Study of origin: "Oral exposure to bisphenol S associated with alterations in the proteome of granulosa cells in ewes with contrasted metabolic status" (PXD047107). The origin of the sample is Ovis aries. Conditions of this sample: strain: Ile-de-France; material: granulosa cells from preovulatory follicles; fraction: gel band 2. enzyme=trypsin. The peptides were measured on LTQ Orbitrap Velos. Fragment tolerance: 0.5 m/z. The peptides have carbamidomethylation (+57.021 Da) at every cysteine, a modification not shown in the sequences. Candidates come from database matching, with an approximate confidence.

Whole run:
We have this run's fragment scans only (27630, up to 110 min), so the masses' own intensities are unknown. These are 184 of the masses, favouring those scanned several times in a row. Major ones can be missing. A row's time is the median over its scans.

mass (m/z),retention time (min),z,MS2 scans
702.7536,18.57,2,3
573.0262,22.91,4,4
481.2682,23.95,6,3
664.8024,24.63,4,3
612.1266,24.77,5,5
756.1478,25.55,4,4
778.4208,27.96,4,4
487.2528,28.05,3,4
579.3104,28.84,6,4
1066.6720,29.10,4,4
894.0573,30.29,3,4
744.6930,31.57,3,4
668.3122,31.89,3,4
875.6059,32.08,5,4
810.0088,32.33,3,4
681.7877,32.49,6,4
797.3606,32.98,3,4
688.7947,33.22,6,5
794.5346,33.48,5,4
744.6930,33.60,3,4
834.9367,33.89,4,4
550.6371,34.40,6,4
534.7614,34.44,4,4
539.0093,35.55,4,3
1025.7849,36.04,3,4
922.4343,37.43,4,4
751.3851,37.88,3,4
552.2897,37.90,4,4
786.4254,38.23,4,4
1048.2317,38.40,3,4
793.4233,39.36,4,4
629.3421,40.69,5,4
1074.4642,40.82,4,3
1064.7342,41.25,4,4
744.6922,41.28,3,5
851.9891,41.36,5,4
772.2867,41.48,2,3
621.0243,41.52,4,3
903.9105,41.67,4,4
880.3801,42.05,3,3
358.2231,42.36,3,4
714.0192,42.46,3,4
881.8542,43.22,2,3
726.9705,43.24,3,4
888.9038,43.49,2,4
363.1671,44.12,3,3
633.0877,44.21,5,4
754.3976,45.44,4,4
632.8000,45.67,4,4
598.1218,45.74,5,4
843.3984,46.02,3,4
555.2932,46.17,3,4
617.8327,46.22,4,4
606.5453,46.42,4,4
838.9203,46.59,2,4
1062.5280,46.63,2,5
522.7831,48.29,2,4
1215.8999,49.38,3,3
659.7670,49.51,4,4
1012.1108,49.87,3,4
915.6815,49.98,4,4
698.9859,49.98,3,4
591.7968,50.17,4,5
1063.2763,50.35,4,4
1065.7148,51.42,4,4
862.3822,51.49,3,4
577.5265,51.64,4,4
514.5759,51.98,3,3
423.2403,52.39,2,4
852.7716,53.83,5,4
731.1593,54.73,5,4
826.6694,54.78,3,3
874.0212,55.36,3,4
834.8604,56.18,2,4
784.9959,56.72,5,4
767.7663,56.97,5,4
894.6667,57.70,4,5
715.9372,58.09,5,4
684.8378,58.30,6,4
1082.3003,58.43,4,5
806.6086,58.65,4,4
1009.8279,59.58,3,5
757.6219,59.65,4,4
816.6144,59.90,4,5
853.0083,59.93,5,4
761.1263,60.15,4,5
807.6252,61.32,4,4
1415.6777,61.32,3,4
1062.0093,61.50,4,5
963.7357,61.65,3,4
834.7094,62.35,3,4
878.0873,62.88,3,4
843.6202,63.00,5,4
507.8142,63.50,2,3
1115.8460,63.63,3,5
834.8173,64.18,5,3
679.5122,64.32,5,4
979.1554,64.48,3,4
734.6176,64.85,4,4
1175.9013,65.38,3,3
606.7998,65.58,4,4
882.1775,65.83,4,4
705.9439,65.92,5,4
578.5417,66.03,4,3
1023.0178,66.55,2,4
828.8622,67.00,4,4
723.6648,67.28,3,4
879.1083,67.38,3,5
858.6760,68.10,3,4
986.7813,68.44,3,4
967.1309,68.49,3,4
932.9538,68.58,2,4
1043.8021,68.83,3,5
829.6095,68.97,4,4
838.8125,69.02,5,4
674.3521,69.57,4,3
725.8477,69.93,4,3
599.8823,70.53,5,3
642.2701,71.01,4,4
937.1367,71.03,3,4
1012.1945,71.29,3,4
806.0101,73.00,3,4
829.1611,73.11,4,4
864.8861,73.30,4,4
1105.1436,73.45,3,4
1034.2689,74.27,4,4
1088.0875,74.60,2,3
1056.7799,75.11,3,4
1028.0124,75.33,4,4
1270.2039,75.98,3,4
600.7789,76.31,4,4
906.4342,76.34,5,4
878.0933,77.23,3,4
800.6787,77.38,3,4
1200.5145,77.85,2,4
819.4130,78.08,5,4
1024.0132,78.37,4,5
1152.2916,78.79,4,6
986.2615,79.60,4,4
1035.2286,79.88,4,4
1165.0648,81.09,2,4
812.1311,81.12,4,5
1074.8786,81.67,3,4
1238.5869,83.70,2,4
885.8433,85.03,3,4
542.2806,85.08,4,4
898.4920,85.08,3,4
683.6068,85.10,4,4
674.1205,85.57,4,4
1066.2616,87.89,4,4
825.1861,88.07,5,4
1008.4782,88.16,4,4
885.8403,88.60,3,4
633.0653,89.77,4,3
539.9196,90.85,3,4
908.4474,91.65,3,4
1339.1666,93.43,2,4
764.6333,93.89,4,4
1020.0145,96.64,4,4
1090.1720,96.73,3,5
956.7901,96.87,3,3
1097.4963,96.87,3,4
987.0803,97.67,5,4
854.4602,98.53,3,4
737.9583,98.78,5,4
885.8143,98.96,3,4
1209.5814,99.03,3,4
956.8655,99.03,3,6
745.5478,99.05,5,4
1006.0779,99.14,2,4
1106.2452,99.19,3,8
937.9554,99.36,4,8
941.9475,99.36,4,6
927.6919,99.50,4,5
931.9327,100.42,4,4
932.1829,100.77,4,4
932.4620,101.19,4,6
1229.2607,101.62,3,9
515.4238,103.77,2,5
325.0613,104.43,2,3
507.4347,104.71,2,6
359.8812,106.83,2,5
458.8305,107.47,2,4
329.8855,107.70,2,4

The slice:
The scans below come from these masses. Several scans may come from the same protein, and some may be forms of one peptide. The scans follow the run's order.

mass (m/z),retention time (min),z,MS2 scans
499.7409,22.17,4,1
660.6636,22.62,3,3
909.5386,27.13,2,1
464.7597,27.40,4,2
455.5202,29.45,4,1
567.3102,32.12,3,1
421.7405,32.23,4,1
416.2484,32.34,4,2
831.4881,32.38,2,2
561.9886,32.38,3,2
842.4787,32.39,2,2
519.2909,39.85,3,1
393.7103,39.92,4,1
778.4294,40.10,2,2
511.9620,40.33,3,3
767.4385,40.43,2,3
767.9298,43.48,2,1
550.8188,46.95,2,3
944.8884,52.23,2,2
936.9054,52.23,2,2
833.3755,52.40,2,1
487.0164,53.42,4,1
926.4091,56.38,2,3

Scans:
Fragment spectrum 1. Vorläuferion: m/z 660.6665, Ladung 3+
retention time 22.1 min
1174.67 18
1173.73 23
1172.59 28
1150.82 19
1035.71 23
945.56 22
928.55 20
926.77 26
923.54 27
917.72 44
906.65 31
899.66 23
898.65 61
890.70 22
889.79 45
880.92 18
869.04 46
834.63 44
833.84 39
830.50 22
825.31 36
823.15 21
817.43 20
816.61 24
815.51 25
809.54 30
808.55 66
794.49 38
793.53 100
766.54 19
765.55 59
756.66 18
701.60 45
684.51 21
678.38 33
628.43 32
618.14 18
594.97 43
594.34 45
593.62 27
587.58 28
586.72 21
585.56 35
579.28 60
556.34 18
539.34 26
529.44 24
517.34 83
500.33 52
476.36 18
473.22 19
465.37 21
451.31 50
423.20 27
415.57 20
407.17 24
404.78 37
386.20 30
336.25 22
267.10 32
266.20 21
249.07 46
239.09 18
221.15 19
Putative IDs:
1. ALEHKVDLEDYKNQQK and a sodium ion in place of a proton (+21.982 Da), position not fixed by the fragments (0.90)
Protein: Fibrinogen alpha chain (FGA, A0AC11E6W8)
Labelled peaks:
- b7, 793.53
- y4, 517.34
- y6, 808.55
- y14^2, 898.65
- b5, 579.28
- y12^2, 765.55
- b4, 451.31
- y9^2, 594.34
- y11^2, 701.60
- b15^2, 917.72
- y13^2, 833.84
- b7+i, 794.49
- y6^2, 404.78
- b6, 678.38
- b8, 906.65
- y6+i, 809.54
- b10, 1172.59
- b9, 1035.71
- b10+i, 1173.73
- y7, 945.56
- y7-NH3, 928.55
- y12-H2O^2, 756.66

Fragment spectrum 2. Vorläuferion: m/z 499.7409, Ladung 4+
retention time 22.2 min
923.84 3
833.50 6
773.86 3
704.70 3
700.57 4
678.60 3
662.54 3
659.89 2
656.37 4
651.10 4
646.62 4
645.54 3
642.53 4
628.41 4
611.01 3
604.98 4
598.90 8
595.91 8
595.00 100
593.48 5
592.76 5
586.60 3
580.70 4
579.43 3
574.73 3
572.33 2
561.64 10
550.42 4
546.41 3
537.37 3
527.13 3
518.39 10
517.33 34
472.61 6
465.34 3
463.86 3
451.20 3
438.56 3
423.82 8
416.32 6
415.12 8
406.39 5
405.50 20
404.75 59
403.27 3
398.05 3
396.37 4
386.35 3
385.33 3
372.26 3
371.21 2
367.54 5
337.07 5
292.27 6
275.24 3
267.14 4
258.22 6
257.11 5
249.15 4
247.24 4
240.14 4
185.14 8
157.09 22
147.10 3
Compared with scan 1, the neutral mass is about 15.96 Da heavier. Recurring here: scan 1's b4, b5, y4 and y6^2.
Putative IDs:
1. ALEHKVDLEDYKNQQK plus a calcium ion in place of two protons (+37.947 Da), site not determined (0.90)
Protein: Fibrinogen alpha chain (FGA, A0AC11E6W8)
Labelled peaks:
- b10^2, 595.00
- y6^2, 404.75
- y4, 517.33
- a2, 157.09
- y4+i, 518.39
- y13^3, 561.64
- b2, 185.14
- y1, 147.10
- y2, 275.24
- b5, 579.43
- b4, 451.20
- y3, 403.27

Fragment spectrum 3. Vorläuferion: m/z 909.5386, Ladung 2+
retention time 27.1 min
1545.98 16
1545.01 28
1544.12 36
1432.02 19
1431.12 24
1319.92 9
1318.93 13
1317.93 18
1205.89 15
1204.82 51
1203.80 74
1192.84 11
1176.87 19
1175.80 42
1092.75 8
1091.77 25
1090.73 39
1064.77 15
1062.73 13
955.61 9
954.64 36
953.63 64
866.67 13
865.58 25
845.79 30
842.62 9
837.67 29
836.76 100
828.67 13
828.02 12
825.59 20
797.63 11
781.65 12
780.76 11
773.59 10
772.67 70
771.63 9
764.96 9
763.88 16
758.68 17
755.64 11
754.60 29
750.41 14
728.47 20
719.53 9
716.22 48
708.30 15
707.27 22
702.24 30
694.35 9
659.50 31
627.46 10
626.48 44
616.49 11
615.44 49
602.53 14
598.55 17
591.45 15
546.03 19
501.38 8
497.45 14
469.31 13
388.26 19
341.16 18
Putative IDs:
1. RKVIEQAQHINLLQK (0.99)
Protein: Fibrinogen alpha chain (FGA, A0AC11E6W8)
Labelled peaks:
- b14^2, 836.76
- b10, 1203.80
- b13^2, 772.67
- b8, 953.63
- b10+i, 1204.82
- y5, 615.44
- b12^2, 716.22
- b5, 626.48
- b9, 1090.73
- b8+i, 954.64
- b13, 1544.12
- b11^2, 659.50
- b6, 754.60
- b13+i, 1545.01
- b9+i, 1091.77
- y7, 865.58
- b7, 825.59
- y6, 728.47
- b9^2, 546.03
- y3, 388.26
- b11, 1317.93
- y9, 1064.77
- b4, 497.45
- b10^2, 602.53
- a9, 1062.73
- y7+i, 866.67
- b11+i, 1318.93
- b6+i, 755.64
- y10, 1192.84
- a7, 797.63
- y5+i, 616.49
- b5+i, 627.46
- y4, 501.38

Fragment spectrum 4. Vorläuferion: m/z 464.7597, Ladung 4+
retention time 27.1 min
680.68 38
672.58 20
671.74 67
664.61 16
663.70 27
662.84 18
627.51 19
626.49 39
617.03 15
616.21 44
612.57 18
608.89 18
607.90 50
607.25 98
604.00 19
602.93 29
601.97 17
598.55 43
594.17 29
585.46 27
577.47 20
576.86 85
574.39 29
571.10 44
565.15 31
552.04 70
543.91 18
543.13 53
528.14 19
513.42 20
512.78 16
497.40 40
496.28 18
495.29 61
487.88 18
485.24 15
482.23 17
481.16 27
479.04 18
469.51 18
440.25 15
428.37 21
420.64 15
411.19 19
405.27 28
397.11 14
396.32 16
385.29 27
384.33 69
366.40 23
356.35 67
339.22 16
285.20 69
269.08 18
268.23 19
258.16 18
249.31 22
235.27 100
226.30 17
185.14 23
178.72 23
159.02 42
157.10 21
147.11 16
Putative IDs: not identified

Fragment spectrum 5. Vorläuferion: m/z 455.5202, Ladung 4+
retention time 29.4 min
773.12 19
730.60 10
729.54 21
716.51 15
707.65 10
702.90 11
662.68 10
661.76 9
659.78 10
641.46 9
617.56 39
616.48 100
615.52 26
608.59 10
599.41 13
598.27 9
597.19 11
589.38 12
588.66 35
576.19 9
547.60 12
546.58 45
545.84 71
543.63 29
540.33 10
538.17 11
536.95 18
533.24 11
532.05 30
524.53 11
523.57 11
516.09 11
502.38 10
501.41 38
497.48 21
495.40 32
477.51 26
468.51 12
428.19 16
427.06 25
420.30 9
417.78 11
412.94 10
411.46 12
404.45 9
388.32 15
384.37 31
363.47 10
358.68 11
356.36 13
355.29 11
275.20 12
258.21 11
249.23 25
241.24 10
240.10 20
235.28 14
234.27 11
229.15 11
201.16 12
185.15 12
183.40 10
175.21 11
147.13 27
Against scan 3, this peptide measures about 0.99 Da heavier. Shared peaks include that scan's b4, b9^2, b12^2, b13^2, y3 and y4.
Putative IDs:
1. RKVIEQAQHIN[Deamidated]LLQK (0.98)
Protein: Fibrinogen alpha chain (FGA, A0AC11E6W8)
Labelled peaks:
- y5, 616.48
- b9^2, 545.84
- y5+i, 617.56
- y4, 501.41
- b3, 384.37
- y1, 147.13
- b8^2, 477.51
- b4^2, 249.23
- y6, 729.54
- b4, 497.48
- b13^2, 773.12
- b12^2, 716.51
- y3, 388.32
- y5-NH3, 599.41
- a3, 356.36
- y2, 275.20
- y2-NH3, 258.21
- y6+i, 730.60
- y4+i, 502.38

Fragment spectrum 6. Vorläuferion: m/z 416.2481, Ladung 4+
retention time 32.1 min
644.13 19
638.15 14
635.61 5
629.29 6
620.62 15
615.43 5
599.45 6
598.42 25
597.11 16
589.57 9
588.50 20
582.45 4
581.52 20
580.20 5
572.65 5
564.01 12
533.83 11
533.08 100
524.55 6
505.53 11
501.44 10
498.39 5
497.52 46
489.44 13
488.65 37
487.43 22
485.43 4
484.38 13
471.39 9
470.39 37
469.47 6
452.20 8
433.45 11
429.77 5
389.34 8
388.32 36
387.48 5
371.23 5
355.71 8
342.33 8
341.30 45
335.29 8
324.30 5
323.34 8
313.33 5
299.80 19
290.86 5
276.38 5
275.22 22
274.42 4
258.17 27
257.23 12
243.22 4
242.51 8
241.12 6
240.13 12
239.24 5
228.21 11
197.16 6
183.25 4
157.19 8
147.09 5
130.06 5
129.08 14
Compared with scan 3, the neutral mass is about 156.10 Da lighter. Shared peaks include scan 3's y3, y4 and y5. Moved by the same mass, divided by the ion's charge: that scan's b4 to 341.30 (b3 here), b5 to 470.39 (b4 here), b6 to 598.42 (b5 here), b11^2 to 581.52 (b10^2 here), b12^2 to 638.15 (b11^2 here).
Putative IDs:
1. KVIEQAQHINLLQK (0.99)
Protein: Fibrinogen alpha chain (FGA, A0AC11E6W8)
Labelled peaks:
- y9^2, 533.08
- y8^2, 497.52
- b3, 341.30
- b4, 470.39
- y3, 388.32
- y2-NH3, 258.17
- b5, 598.42
- y2, 275.22
- b10^2, 581.52
- b5^2, 299.80
- y10^2, 597.11
- b11^2, 638.15
- y4-NH3, 484.38
- y2-H2O, 257.23
- b2, 228.21
- y7^2, 433.45
- y4, 501.44
- b4+i, 471.39
- b3-H2O, 323.34
- y3+i, 389.34
- b6^2, 335.29
- b5+i, 599.45
- y5, 615.43
- y3-NH3, 371.23
- a3, 313.33
- y1, 147.09
- y4-NH3+i, 485.43

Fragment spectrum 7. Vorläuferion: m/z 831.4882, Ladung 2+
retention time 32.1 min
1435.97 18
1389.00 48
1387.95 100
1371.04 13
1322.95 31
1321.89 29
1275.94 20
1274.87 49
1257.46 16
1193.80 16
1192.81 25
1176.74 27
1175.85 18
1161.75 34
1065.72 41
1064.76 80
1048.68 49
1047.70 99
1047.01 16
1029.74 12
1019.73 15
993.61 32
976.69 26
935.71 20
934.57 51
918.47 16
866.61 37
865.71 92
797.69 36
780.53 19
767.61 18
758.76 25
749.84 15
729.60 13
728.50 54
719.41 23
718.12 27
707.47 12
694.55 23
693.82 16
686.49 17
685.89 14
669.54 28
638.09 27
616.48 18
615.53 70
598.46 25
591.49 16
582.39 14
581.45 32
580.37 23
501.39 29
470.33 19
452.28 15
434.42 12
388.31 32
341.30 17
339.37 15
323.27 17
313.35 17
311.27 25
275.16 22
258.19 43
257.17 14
Same neutral mass as scan 6, in a different charge state and at about the same time. Shared peaks include that scan's b3, b4, b5, b11^2, y2, y3, y4 and y5.
Putative IDs:
1. KVIEQAQHINLLQK (0.99)
Protein: Fibrinogen alpha chain (FGA, A0AC11E6W8)
Labelled peaks:
- b12, 1387.95
- b9, 1047.70
- y7, 865.71
- y9, 1064.76
- y5, 615.53
- y6, 728.50
- b8, 934.57
- b11, 1274.87
- b9+i, 1048.68
- b12+i, 1389.00
- y9+i, 1065.72
- y7+i, 866.61
- b7, 797.69
- b10, 1161.75
- b5-NH3 or b10^2, 581.45
- y8, 993.61
- y3, 388.31
- y11, 1321.89
- y4, 501.39
- b6, 669.54
- b11^2, 638.09
- y12^2, 718.12
- y8-NH3, 976.69
- y10, 1192.81
- b13^2 or y13-H2O^2, 758.76
- b5, 598.46
- b12^2, 694.55
- b5-H2O, 580.37
- y2, 275.16
- b8+i, 935.71
- b11+i, 1275.94
- b4, 470.33
- b7-NH3, 780.53
- y5+i, 616.48
- y13^2, 767.61
- b3, 341.30
- b3-H2O, 323.27
- a3, 313.35
- y10+i, 1193.80
- a9, 1019.73
- y6+i, 729.60
- b9-H2O, 1029.74

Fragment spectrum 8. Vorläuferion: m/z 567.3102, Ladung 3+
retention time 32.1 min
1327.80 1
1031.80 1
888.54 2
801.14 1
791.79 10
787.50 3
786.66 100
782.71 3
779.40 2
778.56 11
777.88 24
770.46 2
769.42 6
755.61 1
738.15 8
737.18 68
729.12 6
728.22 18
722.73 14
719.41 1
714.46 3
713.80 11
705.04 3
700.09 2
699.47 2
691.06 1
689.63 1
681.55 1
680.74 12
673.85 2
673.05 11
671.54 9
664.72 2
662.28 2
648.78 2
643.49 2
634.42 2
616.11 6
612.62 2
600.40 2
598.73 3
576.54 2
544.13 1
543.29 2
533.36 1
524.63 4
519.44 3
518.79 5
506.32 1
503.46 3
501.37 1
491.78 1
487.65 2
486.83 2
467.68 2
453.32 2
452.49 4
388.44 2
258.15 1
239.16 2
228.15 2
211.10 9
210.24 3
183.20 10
Putative IDs: no peptide assigned

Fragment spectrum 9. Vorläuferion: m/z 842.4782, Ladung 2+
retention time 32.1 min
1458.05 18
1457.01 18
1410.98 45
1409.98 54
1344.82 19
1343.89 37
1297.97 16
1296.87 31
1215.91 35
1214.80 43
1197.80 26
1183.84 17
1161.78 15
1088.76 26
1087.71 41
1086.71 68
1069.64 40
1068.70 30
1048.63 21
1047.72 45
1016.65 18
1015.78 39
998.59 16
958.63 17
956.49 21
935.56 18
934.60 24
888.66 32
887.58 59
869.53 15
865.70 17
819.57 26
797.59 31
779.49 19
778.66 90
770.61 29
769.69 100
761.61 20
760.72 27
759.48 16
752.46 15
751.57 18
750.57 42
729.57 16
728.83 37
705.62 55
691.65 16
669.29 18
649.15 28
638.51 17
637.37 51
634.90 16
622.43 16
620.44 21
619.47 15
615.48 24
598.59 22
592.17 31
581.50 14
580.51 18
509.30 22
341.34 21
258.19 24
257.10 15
Putative IDs: unassigned

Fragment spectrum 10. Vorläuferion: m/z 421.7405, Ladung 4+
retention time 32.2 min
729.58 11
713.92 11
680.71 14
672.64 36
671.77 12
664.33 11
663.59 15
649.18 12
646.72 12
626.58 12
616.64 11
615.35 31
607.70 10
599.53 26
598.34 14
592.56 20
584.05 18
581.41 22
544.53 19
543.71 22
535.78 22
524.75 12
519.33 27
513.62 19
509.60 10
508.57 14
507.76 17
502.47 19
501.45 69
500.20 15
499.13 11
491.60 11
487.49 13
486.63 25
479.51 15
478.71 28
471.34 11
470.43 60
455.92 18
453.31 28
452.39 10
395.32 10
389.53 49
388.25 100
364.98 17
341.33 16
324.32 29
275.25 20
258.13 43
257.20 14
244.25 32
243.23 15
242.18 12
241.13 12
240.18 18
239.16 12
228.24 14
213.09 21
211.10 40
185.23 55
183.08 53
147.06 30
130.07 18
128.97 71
Putative IDs: unidentified

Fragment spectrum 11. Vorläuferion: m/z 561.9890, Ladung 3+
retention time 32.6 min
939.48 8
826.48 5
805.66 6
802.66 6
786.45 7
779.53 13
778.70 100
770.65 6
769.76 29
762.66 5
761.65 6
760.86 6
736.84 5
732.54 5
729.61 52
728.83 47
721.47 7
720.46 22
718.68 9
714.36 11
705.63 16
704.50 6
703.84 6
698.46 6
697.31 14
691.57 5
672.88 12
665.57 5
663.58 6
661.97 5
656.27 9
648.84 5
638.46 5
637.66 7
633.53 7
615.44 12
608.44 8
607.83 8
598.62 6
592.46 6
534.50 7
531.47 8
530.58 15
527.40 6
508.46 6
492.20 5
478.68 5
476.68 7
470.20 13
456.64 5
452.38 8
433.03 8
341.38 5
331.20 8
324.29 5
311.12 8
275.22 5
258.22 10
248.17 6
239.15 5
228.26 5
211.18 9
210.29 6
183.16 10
Against scan 6, the neutral mass is about 21.98 Da heavier. The peaks in common include scan 6's b2, b3, y2 and y5. Shifted by that mass, divided by the ion's charge: scan 6's b4 to 492.20, b5^2 to 311.12, b11^2 to 648.84.
Putative IDs:
1. KVIEQAQHINLLQK and a sodium ion in place of a proton (+21.982 Da), position not fixed by the fragments (0.90)
Protein: Fibrinogen alpha chain (FGA, A0AC11E6W8)
Labelled peaks:
- y13^2, 778.70
- y12^2, 728.83
- b13^2 or y13-H2O^2, 769.76
- b12^2, 705.63
- b8-NH3^2 or b8-H2O^2, 470.20
- y5, 615.44
- y2-NH3, 258.22
- b2-NH3, 211.18
- b5^2, 311.12
- b8-NH3, 939.48
- b2, 228.26
- b6, 691.57
- y2, 275.22
- b3, 341.38
- b4, 492.20
- b11^2, 648.84

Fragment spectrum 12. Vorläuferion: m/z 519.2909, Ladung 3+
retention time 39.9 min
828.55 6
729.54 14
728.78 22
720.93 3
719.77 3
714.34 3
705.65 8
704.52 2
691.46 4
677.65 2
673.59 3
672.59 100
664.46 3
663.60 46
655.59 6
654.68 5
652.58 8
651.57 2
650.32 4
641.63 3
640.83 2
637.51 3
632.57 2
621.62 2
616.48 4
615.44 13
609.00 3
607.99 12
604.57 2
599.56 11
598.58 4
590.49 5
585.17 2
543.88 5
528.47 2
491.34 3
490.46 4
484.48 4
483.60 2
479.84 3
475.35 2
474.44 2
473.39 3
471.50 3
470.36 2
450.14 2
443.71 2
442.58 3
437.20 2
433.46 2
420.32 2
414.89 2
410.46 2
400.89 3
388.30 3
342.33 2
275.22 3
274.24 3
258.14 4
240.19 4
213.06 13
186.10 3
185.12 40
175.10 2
Putative IDs: unidentified

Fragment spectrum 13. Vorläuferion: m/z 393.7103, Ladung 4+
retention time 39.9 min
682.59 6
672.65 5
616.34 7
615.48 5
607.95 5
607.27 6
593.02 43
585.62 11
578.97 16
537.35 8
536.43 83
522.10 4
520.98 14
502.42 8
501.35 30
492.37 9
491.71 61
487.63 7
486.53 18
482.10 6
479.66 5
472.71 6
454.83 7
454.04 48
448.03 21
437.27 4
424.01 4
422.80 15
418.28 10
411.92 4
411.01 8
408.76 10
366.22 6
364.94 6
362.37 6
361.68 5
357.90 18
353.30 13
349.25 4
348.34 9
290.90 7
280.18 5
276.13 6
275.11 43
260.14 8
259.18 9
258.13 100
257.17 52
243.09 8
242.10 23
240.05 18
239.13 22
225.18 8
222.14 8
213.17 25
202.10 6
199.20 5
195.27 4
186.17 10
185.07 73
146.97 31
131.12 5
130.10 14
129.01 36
Against scan 7, the neutral mass is about 90.15 Da lighter. Recurring here: that scan's y2, y4 and y5. Moved by the same mass, divided by the ion's charge: scan 7's b11^2 to 593.02 (b10^2 here).
Putative IDs:
1. VIEQAQHINLLQK with a calcium ion in place of two protons (+37.947 Da) (unlocalised) (0.90)
Protein: Fibrinogen alpha chain (FGA, A0AC11E6W8)
Labelled peaks:
- b9^2, 536.43
- a2, 185.07
- y12^3, 491.71
- y2-H2O, 257.17
- y11^3, 454.04
- b10^2, 593.02
- y2, 275.11
- y1-H2O, 129.01
- y1, 146.97
- y4, 501.35
- b2, 213.17
- b7^2, 422.80
- y4+i, 502.42
- y5, 615.48

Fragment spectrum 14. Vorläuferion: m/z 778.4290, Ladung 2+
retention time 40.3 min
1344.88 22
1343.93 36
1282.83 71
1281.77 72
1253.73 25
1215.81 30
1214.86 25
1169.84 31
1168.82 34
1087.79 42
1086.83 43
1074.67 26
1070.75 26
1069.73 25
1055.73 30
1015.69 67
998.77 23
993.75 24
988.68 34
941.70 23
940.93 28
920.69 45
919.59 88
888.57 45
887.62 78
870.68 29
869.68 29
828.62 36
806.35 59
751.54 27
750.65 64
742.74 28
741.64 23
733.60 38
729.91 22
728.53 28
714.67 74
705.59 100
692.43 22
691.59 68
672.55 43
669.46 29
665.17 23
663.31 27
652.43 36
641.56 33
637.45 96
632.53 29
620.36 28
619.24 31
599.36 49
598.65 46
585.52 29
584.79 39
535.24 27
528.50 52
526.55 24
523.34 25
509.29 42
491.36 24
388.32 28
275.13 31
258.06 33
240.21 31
Putative IDs: no peptide assigned

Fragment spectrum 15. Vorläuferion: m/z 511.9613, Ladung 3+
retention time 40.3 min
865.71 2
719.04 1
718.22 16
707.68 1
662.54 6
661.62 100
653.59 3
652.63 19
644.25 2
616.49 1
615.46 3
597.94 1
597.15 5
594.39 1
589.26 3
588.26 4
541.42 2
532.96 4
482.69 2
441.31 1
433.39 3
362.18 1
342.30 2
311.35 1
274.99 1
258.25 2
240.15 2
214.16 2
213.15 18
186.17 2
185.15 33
Against scan 7, this peptide measures about 128.10 Da lighter. Recurring here: scan 7's y5 and y12^2. Shifted by that mass: scan 7's b3 to 213.15 (b2 here), b4 to 342.30 (b3 here), b6 to 541.42 (b5 here).
Putative IDs:
1. VIEQAQHINLLQK (0.99)
Protein: Fibrinogen alpha chain (FGA, A0AC11E6W8)
Labelled peaks:
- y11^2, 661.62
- a2, 185.15
- y11-H2O^2, 652.63
- b2, 213.15
- y12^2, 718.22
- y10^2, 597.15
- y9^2, 532.96
- y7^2, 433.39
- y5, 615.46
- b5, 541.42
- y2-NH3, 258.25
- b3, 342.30
- y5+i, 616.49

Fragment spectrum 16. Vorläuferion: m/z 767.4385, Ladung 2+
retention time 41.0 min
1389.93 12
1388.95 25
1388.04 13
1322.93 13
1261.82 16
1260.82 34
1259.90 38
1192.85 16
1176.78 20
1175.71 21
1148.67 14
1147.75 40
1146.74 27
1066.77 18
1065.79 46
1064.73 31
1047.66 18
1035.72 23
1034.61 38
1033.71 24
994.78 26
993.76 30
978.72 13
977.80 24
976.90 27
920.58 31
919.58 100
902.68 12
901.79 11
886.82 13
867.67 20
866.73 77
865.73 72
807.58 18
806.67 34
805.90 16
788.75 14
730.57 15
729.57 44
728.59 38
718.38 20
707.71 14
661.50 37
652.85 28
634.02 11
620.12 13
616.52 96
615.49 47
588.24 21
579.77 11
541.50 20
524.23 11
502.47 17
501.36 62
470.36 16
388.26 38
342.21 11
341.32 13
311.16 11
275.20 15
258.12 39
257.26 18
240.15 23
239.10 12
The same neutral mass as scan 15, at another charge. Shared peaks include that scan's b5, y5 and y11^2.
Putative IDs:
1. VIEQAQHINLLQK (0.99)
Protein: Fibrinogen alpha chain (FGA, A0AC11E6W8)
Labelled peaks:
- b8, 919.58
- y7, 865.73
- y4, 501.36
- y5, 615.49
- y6, 728.59
- y3, 388.26
- b11, 1259.90
- y11^2, 661.50
- b7, 806.67
- b11+i, 1260.82
- y9, 1064.73
- b8+i, 920.58
- y8, 993.76
- b10, 1146.74
- b9, 1033.71
- y10-NH3, 1175.71
- b5, 541.50
- b7+i, 807.58
- y2-H2O, 257.26
- y9-NH3, 1047.66
- y4+i, 502.47
- b4, 470.36
- y10, 1192.85
- y2, 275.20
- b12, 1388.04
- b8-NH3, 902.68
- b5-NH3, 524.23

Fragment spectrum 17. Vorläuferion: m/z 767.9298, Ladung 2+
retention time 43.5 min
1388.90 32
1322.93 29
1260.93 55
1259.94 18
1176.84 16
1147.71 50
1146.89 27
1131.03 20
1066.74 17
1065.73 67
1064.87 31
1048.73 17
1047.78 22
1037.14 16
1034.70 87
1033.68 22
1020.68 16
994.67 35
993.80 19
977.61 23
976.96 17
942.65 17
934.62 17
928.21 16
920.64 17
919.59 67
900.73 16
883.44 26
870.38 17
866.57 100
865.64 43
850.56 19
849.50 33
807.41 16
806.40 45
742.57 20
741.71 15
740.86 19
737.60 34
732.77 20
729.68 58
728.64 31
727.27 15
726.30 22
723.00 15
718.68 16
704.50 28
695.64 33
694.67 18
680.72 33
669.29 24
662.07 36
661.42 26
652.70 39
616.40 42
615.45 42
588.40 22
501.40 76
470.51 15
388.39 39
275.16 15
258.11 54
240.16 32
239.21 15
Compared with scan 16, this peptide measures about 0.98 Da heavier. The peaks in common include that scan's b7, b8, y2, y3 and y4.
Putative IDs:
1. VIEQAQHIN[Deamidated]LLQK (0.98)
Protein: Fibrinogen alpha chain (FGA, A0AC11E6W8)
Labelled peaks:
- y7, 866.57
- b9, 1034.70
- y4, 501.40
- b8, 919.59
- y9, 1065.73
- y6, 729.68
- b11, 1260.93
- b10, 1147.71
- b7, 806.40
- y5, 616.40
- y3, 388.39
- y11^2, 662.07
- y8, 994.67
- b12, 1388.90
- y11, 1322.93
- y8-NH3, 977.61
- b8+i, 920.64
- y9+i, 1066.74
- y12^2, 718.68
- b7+i, 807.41
- y2, 275.16

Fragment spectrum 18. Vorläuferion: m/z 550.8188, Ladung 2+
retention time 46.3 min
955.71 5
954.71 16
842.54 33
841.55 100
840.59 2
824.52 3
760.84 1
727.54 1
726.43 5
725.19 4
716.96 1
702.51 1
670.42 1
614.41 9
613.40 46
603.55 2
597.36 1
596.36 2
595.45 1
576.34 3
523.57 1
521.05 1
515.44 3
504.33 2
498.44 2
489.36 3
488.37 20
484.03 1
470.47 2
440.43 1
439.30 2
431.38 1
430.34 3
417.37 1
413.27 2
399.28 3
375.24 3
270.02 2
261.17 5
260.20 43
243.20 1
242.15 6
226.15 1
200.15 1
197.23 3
Putative IDs:
1. RLEVDIDIK (0.99)
Protein: Fibrinogen alpha chain (FGA, A0AC11E6W8)
Labelled peaks:
- b7, 841.55
- b5, 613.40
- y2, 260.20
- b7+i, 842.54
- y4, 488.37
- b8, 954.71
- b5+i, 614.41
- b8+i, 955.71
- b6, 726.43
- y4+i, 489.36
- y3, 375.24
- b7-NH3, 824.52
- b3, 399.28
- b5-NH3, 596.36
- b4, 498.44
- b6+i, 727.54
- b5-NH3+i, 597.36

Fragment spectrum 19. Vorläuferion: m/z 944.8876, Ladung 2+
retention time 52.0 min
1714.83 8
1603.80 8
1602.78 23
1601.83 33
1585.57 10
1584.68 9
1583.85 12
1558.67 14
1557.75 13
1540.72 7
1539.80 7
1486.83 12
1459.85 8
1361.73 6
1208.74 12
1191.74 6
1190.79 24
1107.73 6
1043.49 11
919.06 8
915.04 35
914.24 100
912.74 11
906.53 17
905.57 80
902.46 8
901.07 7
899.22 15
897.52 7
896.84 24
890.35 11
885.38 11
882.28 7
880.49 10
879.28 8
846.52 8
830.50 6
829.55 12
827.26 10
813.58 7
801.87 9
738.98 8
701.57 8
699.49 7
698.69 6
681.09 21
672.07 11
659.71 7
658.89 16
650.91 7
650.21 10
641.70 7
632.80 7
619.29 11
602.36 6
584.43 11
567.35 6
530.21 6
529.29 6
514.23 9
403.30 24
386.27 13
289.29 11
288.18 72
Putative IDs:
1. ANNNDNTFNQVSEDLR plus a calcium ion in place of two protons (+37.947 Da), site not determined (0.90)
Protein: Fibrinogen alpha chain (FGA, A0AC11E6W8)
Labelled peaks:
- y2, 288.18
- b14, 1601.83
- y10-H2O, 1190.79
- y3, 403.30
- b14+i, 1602.78
- b6, 681.09
- a4 or y3-NH3, 386.27
- b14-H2O, 1583.85
- y10, 1208.74
- b13, 1486.83
- y7-NH3, 829.55
- b9, 1043.49
- y5, 619.29
- y4-H2O, 514.23
- y7, 846.52
- y6-NH3, 701.57
- b15, 1714.83
- y7-NH3+i, 830.50
- y5-NH3, 602.36
- b5, 567.35
- y9, 1107.73

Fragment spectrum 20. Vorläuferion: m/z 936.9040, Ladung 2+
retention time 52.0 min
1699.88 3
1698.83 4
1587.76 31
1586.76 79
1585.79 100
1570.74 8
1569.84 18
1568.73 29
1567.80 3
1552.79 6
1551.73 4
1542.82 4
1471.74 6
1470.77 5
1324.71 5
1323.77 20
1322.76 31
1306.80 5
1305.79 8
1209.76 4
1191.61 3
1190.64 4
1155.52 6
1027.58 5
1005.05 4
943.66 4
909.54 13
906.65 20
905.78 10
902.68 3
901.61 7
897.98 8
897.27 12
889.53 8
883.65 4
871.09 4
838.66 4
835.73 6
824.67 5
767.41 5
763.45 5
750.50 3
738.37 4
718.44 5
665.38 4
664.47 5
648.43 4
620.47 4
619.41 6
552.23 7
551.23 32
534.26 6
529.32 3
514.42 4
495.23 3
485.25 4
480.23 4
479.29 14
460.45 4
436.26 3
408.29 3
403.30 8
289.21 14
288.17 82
Putative IDs: not identified

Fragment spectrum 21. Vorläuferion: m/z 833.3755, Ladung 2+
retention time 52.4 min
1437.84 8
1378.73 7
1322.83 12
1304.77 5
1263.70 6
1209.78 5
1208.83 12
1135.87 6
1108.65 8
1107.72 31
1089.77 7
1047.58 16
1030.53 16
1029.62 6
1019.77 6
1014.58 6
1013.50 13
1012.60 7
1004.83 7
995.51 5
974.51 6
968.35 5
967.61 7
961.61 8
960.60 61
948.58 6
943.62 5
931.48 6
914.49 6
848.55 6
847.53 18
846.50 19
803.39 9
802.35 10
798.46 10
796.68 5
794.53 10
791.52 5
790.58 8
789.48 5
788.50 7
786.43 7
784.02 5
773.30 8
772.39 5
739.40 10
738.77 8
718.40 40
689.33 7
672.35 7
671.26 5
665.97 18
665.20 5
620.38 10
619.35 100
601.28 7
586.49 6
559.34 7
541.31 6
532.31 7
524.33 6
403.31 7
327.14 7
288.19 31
Relative to scan 19, the neutral mass is about 223.02 Da lighter. Shared peaks include that scan's y2, y3, y5, y7, y9 and y10. Shifted by that mass: scan 19's b13 to 1263.70 (b11 here), b14 to 1378.73 (b12 here).
Putative IDs:
1. NNDNTFNQVSEDLR (0.99)
Protein: Fibrinogen alpha chain (FGA, A0AC11E6W8)
Labelled peaks:
- y5, 619.35
- y8, 960.60
- y6, 718.40
- y9, 1107.72
- y2, 288.19
- y7, 846.50
- b9, 1047.58
- b9-NH3, 1030.53
- y11, 1322.83
- y10, 1208.83
- b7-H2O, 802.35
- y5+i, 620.38
- y12, 1437.84
- y9+i, 1108.65
- y8+i, 961.61
- b3-NH3, 327.14
- b6-NH3, 689.33
- y3, 403.31
- y9-H2O, 1089.77
- b5, 559.34
- b12, 1378.73
- y4, 532.31
- b11, 1263.70
- b5-H2O, 541.31
- b8-NH3, 931.48
- b8, 948.58
- b9-H2O, 1029.62
- y8-NH3, 943.62
- y10+i, 1209.78
- y11-H2O, 1304.77

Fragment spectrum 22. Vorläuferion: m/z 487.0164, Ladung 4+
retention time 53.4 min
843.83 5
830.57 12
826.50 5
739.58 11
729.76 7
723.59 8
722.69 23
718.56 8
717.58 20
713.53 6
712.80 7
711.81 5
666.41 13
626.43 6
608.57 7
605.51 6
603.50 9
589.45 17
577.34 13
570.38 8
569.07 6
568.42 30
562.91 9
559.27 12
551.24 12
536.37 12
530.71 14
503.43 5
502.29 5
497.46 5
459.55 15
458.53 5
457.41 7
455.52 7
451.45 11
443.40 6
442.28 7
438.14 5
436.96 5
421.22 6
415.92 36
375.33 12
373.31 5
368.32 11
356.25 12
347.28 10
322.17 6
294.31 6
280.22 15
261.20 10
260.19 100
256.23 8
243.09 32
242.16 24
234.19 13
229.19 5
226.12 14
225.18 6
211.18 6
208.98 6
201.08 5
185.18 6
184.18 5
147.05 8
Putative IDs:
1. NQLVDM[Oxidation]KRLEVDIDIK (0.99)
Protein: Fibrinogen alpha chain (FGA, A0AC11E6W8)
Labelled peaks:
- y2, 260.19
- b2, 243.09
- y14^3, 568.42
- y2-H2O, 242.16
- y11^3, 459.55
- b2-NH3, 226.12
- y3, 375.33
- b3, 356.25
- y9^2, 551.24
- y5, 603.50
- y1, 147.05
- b5, 570.38
- b2-H2O, 225.18

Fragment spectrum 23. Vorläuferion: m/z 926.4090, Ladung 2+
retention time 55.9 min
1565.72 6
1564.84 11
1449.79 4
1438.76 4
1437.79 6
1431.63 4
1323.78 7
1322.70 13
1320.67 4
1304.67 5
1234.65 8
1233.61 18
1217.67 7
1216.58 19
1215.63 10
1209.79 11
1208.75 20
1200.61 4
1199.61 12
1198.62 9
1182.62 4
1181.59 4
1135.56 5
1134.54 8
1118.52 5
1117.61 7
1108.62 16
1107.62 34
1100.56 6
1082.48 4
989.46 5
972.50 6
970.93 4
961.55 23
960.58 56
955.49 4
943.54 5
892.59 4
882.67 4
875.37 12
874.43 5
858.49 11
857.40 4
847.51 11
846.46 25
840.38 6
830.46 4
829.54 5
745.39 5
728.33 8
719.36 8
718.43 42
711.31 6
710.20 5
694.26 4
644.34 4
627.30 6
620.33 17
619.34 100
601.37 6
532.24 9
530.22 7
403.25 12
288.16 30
Putative IDs:
1. AN[Deamidated]NNDNTFNQVSEDLR (0.45)
2. ANN[Deamidated]NDNTFNQVSEDLR (0.30)
3. ANNN[Deamidated]DNTFNQVSEDLR (0.20)
Protein: Fibrinogen alpha chain (FGA, A0AC11E6W8)
Labelled peaks under the best match:
- y5, 619.34
- y8, 960.58
- y6, 718.43
- y9, 1107.62
- y2, 288.16
- y7, 846.46
- y8+i, 961.55
- y10, 1208.75
- b11-NH3, 1216.58
- b11, 1233.61
- y5+i, 620.33
- y9+i, 1108.62
- y11, 1322.70
- y3, 403.25
- b8-NH3, 875.37
- b14, 1564.84
- y10+i, 1209.79
- y7+i, 847.51
- b11-H2O, 1215.63
- y4, 532.24
- b7-NH3, 728.33
- b11+i, 1234.65
- b10, 1134.54
- b11-NH3+i, 1217.67
- y11+i, 1323.78
- b5, 530.22
- b10-NH3, 1117.61
- y5-H2O, 601.37
- y12, 1437.79
- b6-NH3, 627.30
- b14+i, 1565.72
- b10-NH3+i, 1118.52
- b7, 745.39
- y7-NH3, 829.54
- y11-H2O, 1304.67
- b8-H2O, 874.43
- b9-NH3, 989.46
- y8-NH3, 943.54
- b10+i, 1135.56
- b13-H2O, 1431.63
- b6, 644.34
- y12+i, 1438.76
- b12, 1320.67
- b13, 1449.79

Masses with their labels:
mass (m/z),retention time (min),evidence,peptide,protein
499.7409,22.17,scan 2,"ALEHKVDLEDYKNQQK, carrying a calcium ion in place of two protons (+37.947 Da) at an undetermined site",FGA
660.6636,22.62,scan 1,ALEHKVDLEDYKNQQK with a sodium ion in place of a proton (+21.982 Da) (unlocalised),FGA
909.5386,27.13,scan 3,RKVIEQAQHINLLQK,FGA
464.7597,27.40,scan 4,unknown,-
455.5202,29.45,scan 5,RKVIEQAQHIN[Deamidated]LLQK,FGA
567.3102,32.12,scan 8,unknown,-
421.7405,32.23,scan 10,unknown,-
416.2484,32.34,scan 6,KVIEQAQHINLLQK,FGA
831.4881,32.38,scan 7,KVIEQAQHINLLQK,FGA
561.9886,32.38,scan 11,"KVIEQAQHINLLQK, carrying a sodium ion in place of a proton (+21.982 Da) at an undetermined site",FGA
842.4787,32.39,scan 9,unknown,-
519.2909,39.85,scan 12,unknown,-
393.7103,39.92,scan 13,VIEQAQHINLLQK + a calcium ion in place of two protons (+37.947 Da) (site open),FGA
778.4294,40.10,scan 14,unknown,-
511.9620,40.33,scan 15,VIEQAQHINLLQK,FGA
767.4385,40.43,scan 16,VIEQAQHINLLQK,FGA
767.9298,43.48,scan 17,VIEQAQHIN[Deamidated]LLQK,FGA
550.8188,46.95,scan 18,RLEVDIDIK,FGA
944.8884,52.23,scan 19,"ANNNDNTFNQVSEDLR plus a calcium ion in place of two protons (+37.947 Da), site not determined",FGA
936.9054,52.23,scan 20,unknown,-
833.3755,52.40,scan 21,NNDNTFNQVSEDLR,FGA
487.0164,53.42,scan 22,NQLVDM[Oxidation]KRLEVDIDIK,FGA
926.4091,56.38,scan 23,AN[Deamidated]NNDNTFNQVSEDLR (site uncertain),FGA

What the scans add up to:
- Scans 1, 2, 3, 5, 6, 7, 11, 13, 15, 16, 17, 18, 19, 21, 22 and 23: 8 peptides of Fibrinogen alpha chain (FGA, A0AC11E6W8). These scans cover residues 149-164, 172-186, 190-205 and 216-231 of its 864 residues.